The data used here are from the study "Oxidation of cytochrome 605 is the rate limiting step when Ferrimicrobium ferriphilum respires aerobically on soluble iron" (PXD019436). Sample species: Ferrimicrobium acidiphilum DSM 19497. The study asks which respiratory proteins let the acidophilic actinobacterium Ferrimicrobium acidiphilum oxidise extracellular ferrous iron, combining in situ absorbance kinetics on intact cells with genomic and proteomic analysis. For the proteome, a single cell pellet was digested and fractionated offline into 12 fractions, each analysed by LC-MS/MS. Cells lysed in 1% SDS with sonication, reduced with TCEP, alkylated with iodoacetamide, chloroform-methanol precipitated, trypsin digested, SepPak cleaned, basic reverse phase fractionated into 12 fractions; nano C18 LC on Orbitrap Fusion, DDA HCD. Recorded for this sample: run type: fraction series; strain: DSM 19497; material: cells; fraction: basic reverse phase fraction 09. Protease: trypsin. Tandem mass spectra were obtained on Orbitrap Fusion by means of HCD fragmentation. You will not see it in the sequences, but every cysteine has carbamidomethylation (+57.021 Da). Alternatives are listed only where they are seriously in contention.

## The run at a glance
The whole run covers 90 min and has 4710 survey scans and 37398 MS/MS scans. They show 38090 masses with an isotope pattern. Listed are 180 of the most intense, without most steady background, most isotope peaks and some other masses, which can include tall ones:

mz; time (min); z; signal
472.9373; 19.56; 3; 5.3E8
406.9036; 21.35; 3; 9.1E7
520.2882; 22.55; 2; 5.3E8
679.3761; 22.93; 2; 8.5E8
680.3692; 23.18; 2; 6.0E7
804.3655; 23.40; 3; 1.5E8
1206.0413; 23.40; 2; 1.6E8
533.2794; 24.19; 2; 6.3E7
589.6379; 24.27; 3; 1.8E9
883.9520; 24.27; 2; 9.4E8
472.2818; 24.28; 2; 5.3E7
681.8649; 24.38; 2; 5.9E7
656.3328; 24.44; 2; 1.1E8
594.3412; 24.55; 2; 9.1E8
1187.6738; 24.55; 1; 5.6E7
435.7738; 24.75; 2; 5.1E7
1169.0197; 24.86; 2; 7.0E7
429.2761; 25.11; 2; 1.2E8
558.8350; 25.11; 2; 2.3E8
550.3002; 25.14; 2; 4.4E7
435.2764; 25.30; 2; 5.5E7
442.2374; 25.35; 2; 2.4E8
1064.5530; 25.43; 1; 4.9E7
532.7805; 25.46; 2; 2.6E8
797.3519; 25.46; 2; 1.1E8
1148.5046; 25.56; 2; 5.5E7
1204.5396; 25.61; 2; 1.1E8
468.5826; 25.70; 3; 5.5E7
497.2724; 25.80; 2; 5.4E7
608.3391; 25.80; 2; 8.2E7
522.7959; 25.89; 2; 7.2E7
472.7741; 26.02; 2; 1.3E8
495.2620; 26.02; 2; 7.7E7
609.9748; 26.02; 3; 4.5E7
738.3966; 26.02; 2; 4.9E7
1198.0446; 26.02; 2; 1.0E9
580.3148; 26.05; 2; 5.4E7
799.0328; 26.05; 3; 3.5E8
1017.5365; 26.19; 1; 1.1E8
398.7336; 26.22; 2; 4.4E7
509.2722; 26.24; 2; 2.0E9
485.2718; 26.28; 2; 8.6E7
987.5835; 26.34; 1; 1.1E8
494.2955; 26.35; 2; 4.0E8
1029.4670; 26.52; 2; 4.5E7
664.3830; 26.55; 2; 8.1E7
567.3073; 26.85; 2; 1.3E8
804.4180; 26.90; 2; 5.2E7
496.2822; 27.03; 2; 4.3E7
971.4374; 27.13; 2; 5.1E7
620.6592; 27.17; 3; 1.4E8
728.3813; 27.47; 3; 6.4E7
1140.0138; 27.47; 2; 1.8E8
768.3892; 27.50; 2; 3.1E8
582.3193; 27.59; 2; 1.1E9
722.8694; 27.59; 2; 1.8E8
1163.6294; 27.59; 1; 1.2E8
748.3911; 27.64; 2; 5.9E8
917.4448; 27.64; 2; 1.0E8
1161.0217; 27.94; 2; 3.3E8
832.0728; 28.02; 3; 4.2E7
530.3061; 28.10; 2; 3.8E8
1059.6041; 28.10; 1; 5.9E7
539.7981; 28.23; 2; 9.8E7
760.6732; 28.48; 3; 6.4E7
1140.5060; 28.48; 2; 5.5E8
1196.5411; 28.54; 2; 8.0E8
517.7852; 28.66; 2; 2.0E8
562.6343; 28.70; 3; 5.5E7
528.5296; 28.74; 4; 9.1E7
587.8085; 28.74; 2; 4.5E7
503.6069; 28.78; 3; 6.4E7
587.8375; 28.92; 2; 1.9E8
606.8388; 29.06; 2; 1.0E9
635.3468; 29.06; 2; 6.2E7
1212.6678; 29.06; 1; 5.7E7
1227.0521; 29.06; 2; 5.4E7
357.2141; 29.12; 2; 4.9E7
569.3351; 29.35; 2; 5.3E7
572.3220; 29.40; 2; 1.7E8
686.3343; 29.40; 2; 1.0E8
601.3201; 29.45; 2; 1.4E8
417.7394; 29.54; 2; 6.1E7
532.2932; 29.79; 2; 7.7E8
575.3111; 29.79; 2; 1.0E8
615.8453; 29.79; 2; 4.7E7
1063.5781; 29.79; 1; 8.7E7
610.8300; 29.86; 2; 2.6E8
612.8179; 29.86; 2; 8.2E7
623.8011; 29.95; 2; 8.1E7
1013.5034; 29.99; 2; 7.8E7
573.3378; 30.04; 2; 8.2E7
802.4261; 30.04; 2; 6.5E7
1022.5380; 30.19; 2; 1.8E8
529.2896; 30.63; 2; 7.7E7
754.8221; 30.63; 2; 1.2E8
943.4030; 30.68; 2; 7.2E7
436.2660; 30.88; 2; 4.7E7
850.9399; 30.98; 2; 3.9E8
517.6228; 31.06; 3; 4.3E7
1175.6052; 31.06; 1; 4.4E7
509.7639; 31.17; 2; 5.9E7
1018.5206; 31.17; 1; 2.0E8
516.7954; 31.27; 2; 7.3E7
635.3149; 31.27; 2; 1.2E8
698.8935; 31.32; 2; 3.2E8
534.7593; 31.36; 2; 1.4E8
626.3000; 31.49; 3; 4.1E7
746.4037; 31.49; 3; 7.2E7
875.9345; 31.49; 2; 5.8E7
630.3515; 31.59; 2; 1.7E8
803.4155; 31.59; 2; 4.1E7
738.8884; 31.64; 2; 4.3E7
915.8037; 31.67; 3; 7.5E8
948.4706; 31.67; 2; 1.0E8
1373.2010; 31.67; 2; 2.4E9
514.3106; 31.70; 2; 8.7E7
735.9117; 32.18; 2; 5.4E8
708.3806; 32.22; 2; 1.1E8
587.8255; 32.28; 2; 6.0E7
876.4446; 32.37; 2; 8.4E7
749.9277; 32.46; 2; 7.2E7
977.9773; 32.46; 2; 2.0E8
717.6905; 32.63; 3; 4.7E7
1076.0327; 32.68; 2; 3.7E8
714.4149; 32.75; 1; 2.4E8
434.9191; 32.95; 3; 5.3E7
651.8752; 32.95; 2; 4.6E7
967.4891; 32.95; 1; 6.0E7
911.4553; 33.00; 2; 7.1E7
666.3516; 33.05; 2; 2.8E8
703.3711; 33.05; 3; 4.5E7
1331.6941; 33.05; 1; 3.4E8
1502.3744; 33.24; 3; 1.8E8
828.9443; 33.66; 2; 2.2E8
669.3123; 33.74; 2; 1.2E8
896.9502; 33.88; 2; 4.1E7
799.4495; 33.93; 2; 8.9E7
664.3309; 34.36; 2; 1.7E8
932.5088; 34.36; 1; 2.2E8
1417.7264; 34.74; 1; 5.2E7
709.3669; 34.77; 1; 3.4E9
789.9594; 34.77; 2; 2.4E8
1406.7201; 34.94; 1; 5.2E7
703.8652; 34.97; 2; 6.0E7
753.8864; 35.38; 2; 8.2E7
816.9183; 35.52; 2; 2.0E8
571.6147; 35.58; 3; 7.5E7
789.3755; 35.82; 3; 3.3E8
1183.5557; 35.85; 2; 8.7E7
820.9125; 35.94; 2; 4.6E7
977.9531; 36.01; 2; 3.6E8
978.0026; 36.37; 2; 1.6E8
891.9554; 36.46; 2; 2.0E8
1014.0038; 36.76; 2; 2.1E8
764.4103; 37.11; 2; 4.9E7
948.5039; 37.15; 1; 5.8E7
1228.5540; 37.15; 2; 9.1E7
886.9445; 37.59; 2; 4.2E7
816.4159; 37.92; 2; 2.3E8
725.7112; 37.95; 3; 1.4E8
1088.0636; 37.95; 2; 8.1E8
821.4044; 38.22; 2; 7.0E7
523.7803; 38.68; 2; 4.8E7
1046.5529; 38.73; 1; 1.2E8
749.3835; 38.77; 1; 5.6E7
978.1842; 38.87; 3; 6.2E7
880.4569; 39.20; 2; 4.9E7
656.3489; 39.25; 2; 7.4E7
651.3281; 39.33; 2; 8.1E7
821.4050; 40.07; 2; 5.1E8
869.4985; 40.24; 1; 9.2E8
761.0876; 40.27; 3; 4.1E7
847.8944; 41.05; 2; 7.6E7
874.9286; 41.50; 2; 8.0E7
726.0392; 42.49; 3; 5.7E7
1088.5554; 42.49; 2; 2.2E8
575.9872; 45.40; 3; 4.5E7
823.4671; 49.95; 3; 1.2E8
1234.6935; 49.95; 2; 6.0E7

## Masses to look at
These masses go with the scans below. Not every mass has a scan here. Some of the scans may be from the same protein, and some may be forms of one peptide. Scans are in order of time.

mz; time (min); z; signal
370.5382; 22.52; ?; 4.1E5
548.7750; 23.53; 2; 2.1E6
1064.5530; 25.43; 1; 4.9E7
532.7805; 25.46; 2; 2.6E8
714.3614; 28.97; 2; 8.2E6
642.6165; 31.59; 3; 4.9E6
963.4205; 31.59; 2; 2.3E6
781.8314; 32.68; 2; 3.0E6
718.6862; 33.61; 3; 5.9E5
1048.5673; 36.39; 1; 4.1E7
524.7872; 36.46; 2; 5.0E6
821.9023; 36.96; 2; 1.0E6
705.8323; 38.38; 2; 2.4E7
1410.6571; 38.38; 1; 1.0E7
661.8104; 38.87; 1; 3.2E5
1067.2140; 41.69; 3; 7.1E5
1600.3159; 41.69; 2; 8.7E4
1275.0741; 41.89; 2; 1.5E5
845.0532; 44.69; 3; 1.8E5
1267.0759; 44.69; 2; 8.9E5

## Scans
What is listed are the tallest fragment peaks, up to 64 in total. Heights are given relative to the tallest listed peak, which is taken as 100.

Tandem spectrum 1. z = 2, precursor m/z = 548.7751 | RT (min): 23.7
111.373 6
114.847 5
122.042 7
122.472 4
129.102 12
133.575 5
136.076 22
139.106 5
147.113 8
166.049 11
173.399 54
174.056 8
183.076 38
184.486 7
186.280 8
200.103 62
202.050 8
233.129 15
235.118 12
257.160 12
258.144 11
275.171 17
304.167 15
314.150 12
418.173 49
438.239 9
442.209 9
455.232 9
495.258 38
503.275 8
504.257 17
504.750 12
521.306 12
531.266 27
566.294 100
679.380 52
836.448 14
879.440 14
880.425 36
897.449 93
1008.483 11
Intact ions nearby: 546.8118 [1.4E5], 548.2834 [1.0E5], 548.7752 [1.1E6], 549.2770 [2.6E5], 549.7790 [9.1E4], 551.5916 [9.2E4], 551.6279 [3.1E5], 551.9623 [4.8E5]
Best match: AQW[Dioxidation]IAGYQK
Est. probability: 90%
Alternatives: none
Protein: Heme-binding protein A (hbpA, A0A0D8FTQ9)
Ion assignments: {"y5": 566.294, "y7": 897.449, "b2": 200.103, "y6": 679.380, "b3": 418.173, "y4": 495.258, "b2-NH3": 183.076, "y7-NH3": 880.425, "imm. Y": 136.076, "y2": 275.171, "y8-NH3²⁺": 504.750, "y2-H2O": 257.160, "y1-H2O": 129.102, "y2-NH3": 258.144, "y8-NH3": 1008.483, "y3": 438.239, "y1": 147.113}

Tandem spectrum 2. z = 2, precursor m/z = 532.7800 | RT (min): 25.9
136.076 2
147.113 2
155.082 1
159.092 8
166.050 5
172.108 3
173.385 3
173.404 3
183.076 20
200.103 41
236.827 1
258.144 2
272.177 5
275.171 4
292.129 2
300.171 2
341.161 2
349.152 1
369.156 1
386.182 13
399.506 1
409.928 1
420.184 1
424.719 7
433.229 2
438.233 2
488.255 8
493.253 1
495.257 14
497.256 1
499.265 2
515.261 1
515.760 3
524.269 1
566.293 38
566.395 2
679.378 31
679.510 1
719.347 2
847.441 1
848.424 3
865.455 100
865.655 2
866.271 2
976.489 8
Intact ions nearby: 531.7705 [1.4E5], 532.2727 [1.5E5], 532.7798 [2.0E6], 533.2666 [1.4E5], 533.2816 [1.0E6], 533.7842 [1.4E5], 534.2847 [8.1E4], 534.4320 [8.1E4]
Relative to scan 1, this peptide measures about 31.99 Da lighter. Recurring here: that scan's b2, y1, y2, y3, y4, y5 and y6. Moved by the same mass: scan 1's b3 to 386.182, y7 to 865.455.
Best match: AQWIAGYQK
Est. probability: 99%
Alternatives: none
Protein: Heme-binding protein A (hbpA, A0A0D8FTQ9)
Ion assignments: {"y7": 865.455, "b2": 200.103, "y5": 566.293, "y6": 679.378, "b2-NH3": 183.076, "y4": 495.257, "b3": 386.182, "y8-NH3": 976.489, "imm. W": 159.092, "y7-NH3²⁺": 424.719, "int(WI-CO)": 272.177, "y2": 275.171, "y7-NH3": 848.424, "a2": 172.108, "y2-NH3": 258.144, "b4": 499.265, "y1": 147.113, "y7²⁺": 433.229, "int(YQ)": 292.129, "int(WI)": 300.171, "y3": 438.233, "imm. Y": 136.076, "precursor-NH3²⁺": 524.269, "b3-NH3": 369.156, "int(AGYQ)": 420.184, "y8²⁺": 497.256, "int(GYQ)": 349.152}

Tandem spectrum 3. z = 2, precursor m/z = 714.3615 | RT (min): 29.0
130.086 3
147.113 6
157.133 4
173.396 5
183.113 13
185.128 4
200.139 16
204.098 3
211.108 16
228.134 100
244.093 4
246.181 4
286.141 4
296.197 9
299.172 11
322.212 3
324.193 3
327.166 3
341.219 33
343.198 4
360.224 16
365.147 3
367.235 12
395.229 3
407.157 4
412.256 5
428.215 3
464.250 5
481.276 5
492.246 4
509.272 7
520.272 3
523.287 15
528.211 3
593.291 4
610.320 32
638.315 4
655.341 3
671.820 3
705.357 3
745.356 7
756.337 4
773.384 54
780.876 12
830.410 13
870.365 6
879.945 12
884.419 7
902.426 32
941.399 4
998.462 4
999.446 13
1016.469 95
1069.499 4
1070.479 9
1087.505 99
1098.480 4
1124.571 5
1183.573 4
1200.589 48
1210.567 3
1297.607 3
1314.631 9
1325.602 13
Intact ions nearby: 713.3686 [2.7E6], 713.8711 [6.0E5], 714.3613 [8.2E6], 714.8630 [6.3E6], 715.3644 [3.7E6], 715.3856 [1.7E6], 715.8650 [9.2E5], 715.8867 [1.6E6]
Best match: LNLANEYSYNVK
Est. probability: 99%
Alternatives: none
Protein: Heme-binding protein A (hbpA, A0A0D8FTQ9)
Ion assignments: {"b2": 228.134, "y9": 1087.505, "y8": 1016.469, "y6": 773.384, "y10": 1200.589, "b3": 341.219, "y5": 610.320, "y7": 902.426, "b2-NH3": 211.108, "a2": 200.139, "y3": 360.224, "y4": 523.287, "y8-NH3": 999.446, "int(NLA)": 299.172, "y9-NH3": 1070.479, "y11": 1314.631, "y7-H2O": 884.419, "b5-NH3": 509.272, "y1": 147.113, "b4": 412.256, "y10-NH3": 1183.573, "b6-NH3": 638.315, "y2": 246.181, "int(NE)": 244.093, "y9-H2O": 1069.499, "y8-H2O": 998.462, "int(NEY)": 407.157, "y5-NH3": 593.291, "int(LA)": 185.128, "y3-NH3": 343.198, "int(LA-CO)": 157.133, "y11-NH3": 1297.607, "int(LANE)": 428.215, "b4-NH3": 395.229, "y1-NH3": 130.086, "b6": 655.341, "b3-NH3": 324.193, "int(YSYN)": 528.211, "int(SYN)": 365.147, "precursor-H2O²⁺": 705.357}

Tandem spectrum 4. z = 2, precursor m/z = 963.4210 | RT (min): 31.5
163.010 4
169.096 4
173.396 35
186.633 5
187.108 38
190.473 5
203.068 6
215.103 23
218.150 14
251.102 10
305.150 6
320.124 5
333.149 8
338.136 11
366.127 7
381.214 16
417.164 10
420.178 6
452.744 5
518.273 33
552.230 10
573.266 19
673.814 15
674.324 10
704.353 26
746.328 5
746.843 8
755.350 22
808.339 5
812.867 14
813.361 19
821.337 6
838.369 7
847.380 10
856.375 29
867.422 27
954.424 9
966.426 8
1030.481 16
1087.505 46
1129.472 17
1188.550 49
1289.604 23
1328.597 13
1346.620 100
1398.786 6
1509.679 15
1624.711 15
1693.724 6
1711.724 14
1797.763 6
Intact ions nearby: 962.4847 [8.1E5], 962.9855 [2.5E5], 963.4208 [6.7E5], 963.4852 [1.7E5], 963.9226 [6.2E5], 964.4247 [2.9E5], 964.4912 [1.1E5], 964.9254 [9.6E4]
Best match: DVSN[Deamidated]YGTTGYYWHYAK
Est. probability: 99%
Alternatives: none
Protein: Heme-binding protein A (hbpA, A0A0D8FTQ9)
Ion assignments: {"y11": 1346.620, "y9": 1188.550, "y8": 1087.505, "a2": 187.108, "y4": 518.273, "y14²⁺": 856.375, "y6": 867.422, "y5": 704.353, "b2": 215.103, "y10": 1289.604, "y12²⁺": 755.350, "y13²⁺ isotope": 813.361, "y7": 1030.481, "y3": 381.214, "y13": 1624.711, "y11²⁺": 673.814, "y12": 1509.679, "y2": 218.150, "y13²⁺": 812.867, "y11-H2O": 1328.597, "y14-H2O²⁺": 847.380, "b4": 417.164, "precursor-H2O²⁺": 954.424, "int(SN[Deamidated])": 203.068, "b8-H2O": 821.337, "y14-H2O": 1693.724}

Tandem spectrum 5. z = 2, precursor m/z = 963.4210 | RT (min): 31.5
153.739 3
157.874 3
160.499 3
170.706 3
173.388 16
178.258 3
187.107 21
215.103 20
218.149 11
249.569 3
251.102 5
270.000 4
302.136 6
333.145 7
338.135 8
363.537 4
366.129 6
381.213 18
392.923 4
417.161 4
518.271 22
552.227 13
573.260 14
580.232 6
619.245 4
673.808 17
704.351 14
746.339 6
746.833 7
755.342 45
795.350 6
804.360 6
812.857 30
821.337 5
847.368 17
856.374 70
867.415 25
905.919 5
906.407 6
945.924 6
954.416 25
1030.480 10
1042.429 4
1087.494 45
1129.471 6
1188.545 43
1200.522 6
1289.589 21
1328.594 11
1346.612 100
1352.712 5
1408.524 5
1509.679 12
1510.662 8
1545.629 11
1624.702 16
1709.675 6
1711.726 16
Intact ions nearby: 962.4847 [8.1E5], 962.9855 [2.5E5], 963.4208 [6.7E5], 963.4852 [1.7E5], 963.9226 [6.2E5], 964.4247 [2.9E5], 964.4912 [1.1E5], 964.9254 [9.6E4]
Same precursor as scan 4 and at about the same time. The peaks in common include that scan's y10, y11, y11²⁺, y12, y12²⁺, y13, y13²⁺ and y14²⁺.
Best match: DVSN[Deamidated]YGTTGYYWHYAK
Est. probability: 99%
Alternatives: none
Protein: Heme-binding protein A (hbpA, A0A0D8FTQ9)
Ion assignments: {"y11": 1346.612, "y14²⁺": 856.374, "y8": 1087.494, "y12²⁺": 755.342, "y9": 1188.545, "y13²⁺": 812.857, "precursor-H2O²⁺": 954.416, "y6": 867.415, "y4": 518.271, "a2": 187.107, "y10": 1289.589, "b2": 215.103, "y3": 381.213, "y11²⁺": 673.808, "y14-H2O²⁺": 847.368, "y14": 1711.726, "y13": 1624.702, "y5": 704.351, "a5": 552.227, "y12": 1509.679, "y2": 218.149, "y11-H2O": 1328.594, "b13": 1545.629, "y7": 1030.480, "y12-NH3²⁺": 746.833, "b5": 580.232, "b3": 302.136, "y12-H2O²⁺": 746.339, "int(SN[Deamidated]Y)": 366.129, "b8-H2O": 821.337, "b4": 417.161}

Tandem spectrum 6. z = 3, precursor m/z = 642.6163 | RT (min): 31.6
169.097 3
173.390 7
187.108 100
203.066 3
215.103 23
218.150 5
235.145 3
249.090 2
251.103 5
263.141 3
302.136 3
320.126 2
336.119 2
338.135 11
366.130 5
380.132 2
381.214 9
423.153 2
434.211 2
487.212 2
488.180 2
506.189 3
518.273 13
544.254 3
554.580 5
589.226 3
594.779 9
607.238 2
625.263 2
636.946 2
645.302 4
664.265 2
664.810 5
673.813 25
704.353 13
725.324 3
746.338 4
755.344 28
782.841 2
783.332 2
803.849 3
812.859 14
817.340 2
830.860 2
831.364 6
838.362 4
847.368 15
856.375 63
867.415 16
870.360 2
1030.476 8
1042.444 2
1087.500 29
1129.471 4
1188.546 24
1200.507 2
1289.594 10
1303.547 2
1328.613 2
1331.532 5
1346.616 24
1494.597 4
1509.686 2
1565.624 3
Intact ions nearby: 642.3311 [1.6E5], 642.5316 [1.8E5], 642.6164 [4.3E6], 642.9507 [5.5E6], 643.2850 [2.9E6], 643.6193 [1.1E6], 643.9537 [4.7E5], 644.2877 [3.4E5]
The same neutral mass as scan 4, at another charge and at about the same time. Shared peaks include scan 4's y9, y10, y11, y11²⁺, y12, y12²⁺, y13²⁺ and y14²⁺.
Best match: DVSN[Deamidated]YGTTGYYWHYAK
Est. probability: 99%
Alternatives: none
Protein: Heme-binding protein A (hbpA, A0A0D8FTQ9)
Ion assignments: {"a2": 187.108, "y14²⁺": 856.375, "y8": 1087.500, "y12²⁺": 755.344, "y11²⁺": 673.813, "y11": 1346.616, "y9": 1188.546, "b2": 215.103, "y6": 867.415, "y14-H2O²⁺": 847.368, "y13²⁺": 812.859, "y5": 704.353, "y4": 518.273, "y10": 1289.594, "y3": 381.214, "y9²⁺": 594.779, "y7": 1030.476, "y11-H2O²⁺": 664.810, "y2": 218.150, "int(SN[Deamidated]Y)": 366.130, "y12-H2O²⁺": 746.338, "y10²⁺": 645.302, "y13-H2O²⁺": 803.849, "int(SN[Deamidated])": 203.066, "b3": 302.136, "y8²⁺": 544.254, "precursor-NH3³⁺": 636.946, "y11-H2O": 1328.613, "y6²⁺": 434.211, "y12": 1509.686, "int(N[Deamidated]YG)": 336.119, "int(SN[Deamidated]YG)": 423.153, "int(YWH)": 487.212}

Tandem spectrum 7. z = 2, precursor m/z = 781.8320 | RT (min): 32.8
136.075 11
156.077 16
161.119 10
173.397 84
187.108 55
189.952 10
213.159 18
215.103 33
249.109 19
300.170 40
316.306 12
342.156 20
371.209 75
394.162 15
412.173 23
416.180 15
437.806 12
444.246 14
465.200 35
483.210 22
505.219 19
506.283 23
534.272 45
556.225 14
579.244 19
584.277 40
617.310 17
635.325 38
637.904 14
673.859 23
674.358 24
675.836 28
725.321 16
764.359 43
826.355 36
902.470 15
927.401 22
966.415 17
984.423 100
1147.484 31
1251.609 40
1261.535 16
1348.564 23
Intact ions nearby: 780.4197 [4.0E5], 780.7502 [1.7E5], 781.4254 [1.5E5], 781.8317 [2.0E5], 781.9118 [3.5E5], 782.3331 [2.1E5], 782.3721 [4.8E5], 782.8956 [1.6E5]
Relative to scan 5, this peptide measures about 363.18 Da lighter. Recurring here: that scan's b2. Shifted by that mass: scan 5's y13 to 1261.535 (y10 here), y14 to 1348.564 (y11 here).
Best match: DVSNYGTTGYYWH
Est. probability: 99%
Alternatives: none
Protein: Heme-binding protein A (hbpA, A0A0D8FTQ9)
Ion assignments: {"y8": 984.423, "a2": 187.108, "y6": 826.355, "b2": 215.103, "y9": 1147.484, "y11": 1348.564, "y7": 927.401, "y2": 342.156, "y3": 505.219, "b5": 579.244, "y8-H2O": 966.415, "y1": 156.077, "y10": 1261.535, "b4": 416.180, "imm. Y": 136.075}

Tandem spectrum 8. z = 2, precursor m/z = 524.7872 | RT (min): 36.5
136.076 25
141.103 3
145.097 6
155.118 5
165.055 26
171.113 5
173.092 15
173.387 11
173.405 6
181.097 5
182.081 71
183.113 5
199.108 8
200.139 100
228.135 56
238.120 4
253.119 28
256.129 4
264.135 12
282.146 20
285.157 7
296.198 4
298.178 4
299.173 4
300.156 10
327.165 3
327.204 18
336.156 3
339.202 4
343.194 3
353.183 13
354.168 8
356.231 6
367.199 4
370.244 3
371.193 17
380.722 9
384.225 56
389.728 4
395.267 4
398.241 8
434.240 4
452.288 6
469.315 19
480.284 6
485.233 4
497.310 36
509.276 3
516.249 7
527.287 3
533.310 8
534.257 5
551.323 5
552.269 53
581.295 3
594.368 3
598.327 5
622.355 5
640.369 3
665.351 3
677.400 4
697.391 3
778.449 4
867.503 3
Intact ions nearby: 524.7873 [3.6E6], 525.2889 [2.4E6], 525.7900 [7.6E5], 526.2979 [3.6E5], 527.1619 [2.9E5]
Best match: NIVGIPTTAY
Est. probability: 99%
Alternatives: none
Protein: Heme-binding protein A (hbpA, A0A0D8FTQ9)
Ion assignments: {"a2": 200.139, "y1": 182.081, "b2": 228.135, "b4": 384.225, "y5": 552.269, "b5": 497.310, "y2": 253.119, "imm. Y": 136.076, "int(PTT-H2O)": 282.146, "a5": 469.315, "b3": 327.204, "int(PTTA)": 371.193, "int(TA)": 173.092, "int(PTT)": 300.156, "int(PT)": 199.108, "y3": 354.168, "b5-NH3": 480.284, "a4": 356.231, "int(TA-CO)": 145.097, "y5-H2O": 534.257, "int(PT-H2O)": 181.097, "int(GI)": 171.113, "b4-NH3": 367.199, "b8-H2O": 778.449, "b7-H2O": 677.400, "b6": 594.368, "y3-H2O": 336.156, "y6": 665.351, "b9": 867.503}

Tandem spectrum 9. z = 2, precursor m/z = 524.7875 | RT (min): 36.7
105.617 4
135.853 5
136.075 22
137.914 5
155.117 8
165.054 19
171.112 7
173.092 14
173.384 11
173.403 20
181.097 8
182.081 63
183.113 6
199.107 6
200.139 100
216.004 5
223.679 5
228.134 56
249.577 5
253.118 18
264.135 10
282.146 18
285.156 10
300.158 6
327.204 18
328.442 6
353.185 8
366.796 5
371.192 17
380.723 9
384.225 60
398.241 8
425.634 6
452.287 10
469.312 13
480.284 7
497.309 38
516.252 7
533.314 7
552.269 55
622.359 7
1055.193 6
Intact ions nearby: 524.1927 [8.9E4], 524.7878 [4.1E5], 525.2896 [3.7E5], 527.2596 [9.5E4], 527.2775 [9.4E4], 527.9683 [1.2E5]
The same precursor as scan 8 and at about the same time. Shared peaks include that scan's b2, b3, b4, b5, y1, y2 and y5.
Best match: NIVGIPTTAY
Est. probability: 99%
Alternatives: none
Protein: Heme-binding protein A (hbpA, A0A0D8FTQ9)
Ion assignments: {"a2": 200.139, "y1": 182.081, "b4": 384.225, "b2": 228.134, "y5": 552.269, "b5": 497.309, "imm. Y": 136.075, "b3": 327.204, "y2": 253.118, "int(PTT-H2O)": 282.146, "int(PTTA)": 371.192, "int(TA)": 173.092, "a5": 469.312, "int(PT-H2O)": 181.097, "int(GI)": 171.112, "b5-NH3": 480.284, "int(PT)": 199.107, "int(PTT)": 300.158}

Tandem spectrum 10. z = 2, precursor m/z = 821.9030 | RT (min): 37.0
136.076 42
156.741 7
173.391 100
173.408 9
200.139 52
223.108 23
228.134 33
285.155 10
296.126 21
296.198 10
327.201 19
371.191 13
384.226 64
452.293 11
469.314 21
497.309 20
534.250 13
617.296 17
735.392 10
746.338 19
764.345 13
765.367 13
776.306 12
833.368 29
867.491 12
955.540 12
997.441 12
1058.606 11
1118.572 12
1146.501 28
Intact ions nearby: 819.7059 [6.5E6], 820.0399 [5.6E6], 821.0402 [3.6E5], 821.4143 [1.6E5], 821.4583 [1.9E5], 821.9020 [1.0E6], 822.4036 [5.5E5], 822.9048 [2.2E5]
Compared with scan 9, the neutral mass is about 594.23 Da heavier. The peaks in common include scan 9's b2, b3, b4 and b5. Shifted by that mass: scan 9's y1 to 776.306 (y6 here), y5 to 1146.501 (y10 here).
Best match: NIVGIPTTAYTESYN
Est. probability: 90%
Alternatives: none
Protein: Heme-binding protein A (hbpA, A0A0D8FTQ9)
Ion assignments: {"b4": 384.226, "a2": 200.139, "imm. Y": 136.076, "b2": 228.134, "y10": 1146.501, "a5": 469.314, "y2": 296.126, "b5": 497.309, "b3": 327.201, "int(PTTA)": 371.191, "y6": 776.306, "b9": 867.491}

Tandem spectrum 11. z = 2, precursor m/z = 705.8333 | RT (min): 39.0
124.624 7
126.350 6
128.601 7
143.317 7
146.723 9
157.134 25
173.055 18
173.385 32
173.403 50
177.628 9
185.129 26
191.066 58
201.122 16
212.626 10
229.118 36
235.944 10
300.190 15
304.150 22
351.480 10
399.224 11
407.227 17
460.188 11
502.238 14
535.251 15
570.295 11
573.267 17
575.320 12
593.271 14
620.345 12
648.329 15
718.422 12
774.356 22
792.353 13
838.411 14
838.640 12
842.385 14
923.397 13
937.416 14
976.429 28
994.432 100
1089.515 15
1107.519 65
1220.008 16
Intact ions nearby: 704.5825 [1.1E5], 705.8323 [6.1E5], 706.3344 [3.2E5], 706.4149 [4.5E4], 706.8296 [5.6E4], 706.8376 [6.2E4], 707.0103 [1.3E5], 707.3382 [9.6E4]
Best match: AIMDAASGGYGLIDG
Est. probability: 99%
Alternatives: none
Protein: Heme-binding protein A (hbpA, A0A0D8FTQ9)
Ion assignments: {"b11": 994.432, "b12": 1107.519, "y2": 191.066, "int(ID)": 229.118, "b11-H2O": 976.429, "b2": 185.129, "a2": 157.134, "b9": 774.356, "y3": 304.150, "y2-H2O": 173.055, "b6": 573.267, "int(ID-CO)": 201.122, "b12-H2O": 1089.515, "b10": 937.416, "b5": 502.238, "y9": 838.411, "y4-H2O": 399.224}

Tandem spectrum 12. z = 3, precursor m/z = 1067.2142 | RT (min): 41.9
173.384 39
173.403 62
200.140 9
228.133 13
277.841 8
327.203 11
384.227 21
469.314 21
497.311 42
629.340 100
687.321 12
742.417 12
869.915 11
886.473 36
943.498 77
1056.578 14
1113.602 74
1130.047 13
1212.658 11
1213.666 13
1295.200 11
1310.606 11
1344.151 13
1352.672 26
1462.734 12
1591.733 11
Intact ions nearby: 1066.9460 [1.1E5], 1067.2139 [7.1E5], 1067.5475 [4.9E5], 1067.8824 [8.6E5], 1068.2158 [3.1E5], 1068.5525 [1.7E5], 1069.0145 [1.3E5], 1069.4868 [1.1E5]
Against scan 10, the neutral mass is about 1556.83 Da heavier. The peaks in common include scan 10's b2, b3, b4 and b5.
Best match: NIVGIPTTAYTESYNLSYVGIGGSIPASAQR
Est. probability: 90%
Alternatives: none
Protein: Heme-binding protein A (hbpA, A0A0D8FTQ9)
Ion assignments: {"y6": 629.340, "y10": 943.498, "y12": 1113.602, "b5": 497.311, "y9": 886.473, "a5": 469.314, "b4": 384.227, "y11": 1056.578, "y13 isotope": 1213.666, "b2": 228.133, "y7": 742.417, "y13": 1212.658, "b3": 327.203, "a2": 200.140}

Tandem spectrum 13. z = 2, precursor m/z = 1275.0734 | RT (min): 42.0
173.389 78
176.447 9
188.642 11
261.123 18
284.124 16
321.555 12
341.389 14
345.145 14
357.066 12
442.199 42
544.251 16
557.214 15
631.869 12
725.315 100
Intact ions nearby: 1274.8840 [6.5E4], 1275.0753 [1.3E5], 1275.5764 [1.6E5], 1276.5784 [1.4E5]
Best match: AIM[Oxidation]DAASGGYGLIDGTDTVPADPYY
Est. probability: 60%
Alternatives: none
Protein: Heme-binding protein A (hbpA, A0A0D8FTQ9), if the peptide is right
Ion assignments: {"y6": 725.315, "y3": 442.199, "int(PY)": 261.123, "int(PAD)": 284.124, "y4": 557.214, "y2": 345.145}

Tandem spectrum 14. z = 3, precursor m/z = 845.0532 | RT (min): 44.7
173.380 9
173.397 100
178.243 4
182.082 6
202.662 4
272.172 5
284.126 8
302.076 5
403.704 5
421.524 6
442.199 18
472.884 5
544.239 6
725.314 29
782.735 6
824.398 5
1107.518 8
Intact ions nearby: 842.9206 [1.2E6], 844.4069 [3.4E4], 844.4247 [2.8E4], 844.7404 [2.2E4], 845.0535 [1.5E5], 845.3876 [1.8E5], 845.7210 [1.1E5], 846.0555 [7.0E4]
Best match: AIMDAASGGYGLIDGTDTVPADPYY
Est. probability: 60%
Alternatives: none
Protein: Heme-binding protein A (hbpA, A0A0D8FTQ9), if the peptide is right
Ion assignments: {"y6": 725.314, "y3": 442.199, "b12": 1107.518, "int(PAD)": 284.126, "int(PADPY)": 544.239, "y1": 182.082}

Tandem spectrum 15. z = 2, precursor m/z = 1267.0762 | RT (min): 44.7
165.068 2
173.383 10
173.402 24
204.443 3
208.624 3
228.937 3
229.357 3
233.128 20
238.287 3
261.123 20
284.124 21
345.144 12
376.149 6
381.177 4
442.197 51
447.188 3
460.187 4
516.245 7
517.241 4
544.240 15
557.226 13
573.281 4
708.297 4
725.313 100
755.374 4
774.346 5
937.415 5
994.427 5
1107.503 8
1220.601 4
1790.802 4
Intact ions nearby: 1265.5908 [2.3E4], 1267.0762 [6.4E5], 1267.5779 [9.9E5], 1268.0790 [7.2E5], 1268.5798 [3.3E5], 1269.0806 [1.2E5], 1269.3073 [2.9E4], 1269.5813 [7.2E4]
Relative to scan 11, this peptide measures about 1122.49 Da heavier. Recurring here: scan 11's b6, b9, b10, b11 and b12.
Best match: AIMDAASGGYGLIDGTDTVPADPYY
Est. probability: 90%
Alternatives: none
Protein: Heme-binding protein A (hbpA, A0A0D8FTQ9)
Ion assignments: {"y6": 725.313, "y3": 442.197, "int(PAD)": 284.124, "int(PY-CO)": 233.128, "int(PY)": 261.123, "int(PADPY)": 544.240, "y4": 557.226, "y2": 345.144, "b12": 1107.503, "int(DPY)": 376.149, "b11": 994.427, "b9": 774.346, "b10": 937.415, "b19-H2O": 1790.802, "int(PADP)": 381.177, "b6": 573.281, "b13": 1220.601, "int(ADPY)": 447.188}

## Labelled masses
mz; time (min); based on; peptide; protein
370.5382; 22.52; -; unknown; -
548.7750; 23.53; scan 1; AQW[Dioxidation]IAGYQK; hbpA
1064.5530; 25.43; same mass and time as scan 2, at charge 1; AQWIAGYQK; hbpA
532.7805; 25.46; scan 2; AQWIAGYQK; hbpA
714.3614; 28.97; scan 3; LNLANEYSYNVK; hbpA
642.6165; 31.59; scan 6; DVSN[Deamidated]YGTTGYYWHYAK; hbpA
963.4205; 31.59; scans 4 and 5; DVSN[Deamidated]YGTTGYYWHYAK; hbpA
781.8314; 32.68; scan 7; DVSNYGTTGYYWH; hbpA
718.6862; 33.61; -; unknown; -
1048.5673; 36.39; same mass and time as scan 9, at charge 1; NIVGIPTTAY; hbpA
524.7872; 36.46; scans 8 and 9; NIVGIPTTAY; hbpA
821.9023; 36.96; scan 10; NIVGIPTTAYTESYN; hbpA
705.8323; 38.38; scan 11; AIMDAASGGYGLIDG; hbpA
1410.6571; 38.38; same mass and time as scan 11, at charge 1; AIMDAASGGYGLIDG; hbpA
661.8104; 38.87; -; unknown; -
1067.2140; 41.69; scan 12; NIVGIPTTAYTESYNLSYVGIGGSIPASAQR; hbpA
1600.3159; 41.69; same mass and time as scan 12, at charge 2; NIVGIPTTAYTESYNLSYVGIGGSIPASAQR; hbpA
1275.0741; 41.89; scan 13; AIM[Oxidation]DAASGGYGLIDGTDTVPADPYY (uncertain); hbpA, if the peptide is right
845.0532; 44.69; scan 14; AIMDAASGGYGLIDGTDTVPADPYY (uncertain); hbpA, if the peptide is right
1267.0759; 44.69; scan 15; AIMDAASGGYGLIDGTDTVPADPYY; hbpA

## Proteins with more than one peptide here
- Scans 1, 2, 3, 4, 5, 6, 7, 8, 9, 10, 11, 12 and 15: 9 peptides of Heme-binding protein A (hbpA, A0A0D8FTQ9). These scans cover residues 310-346, 423-438, 456-464 and 490-520 of its 525 residues. Scans 13 and 14 may belong here too.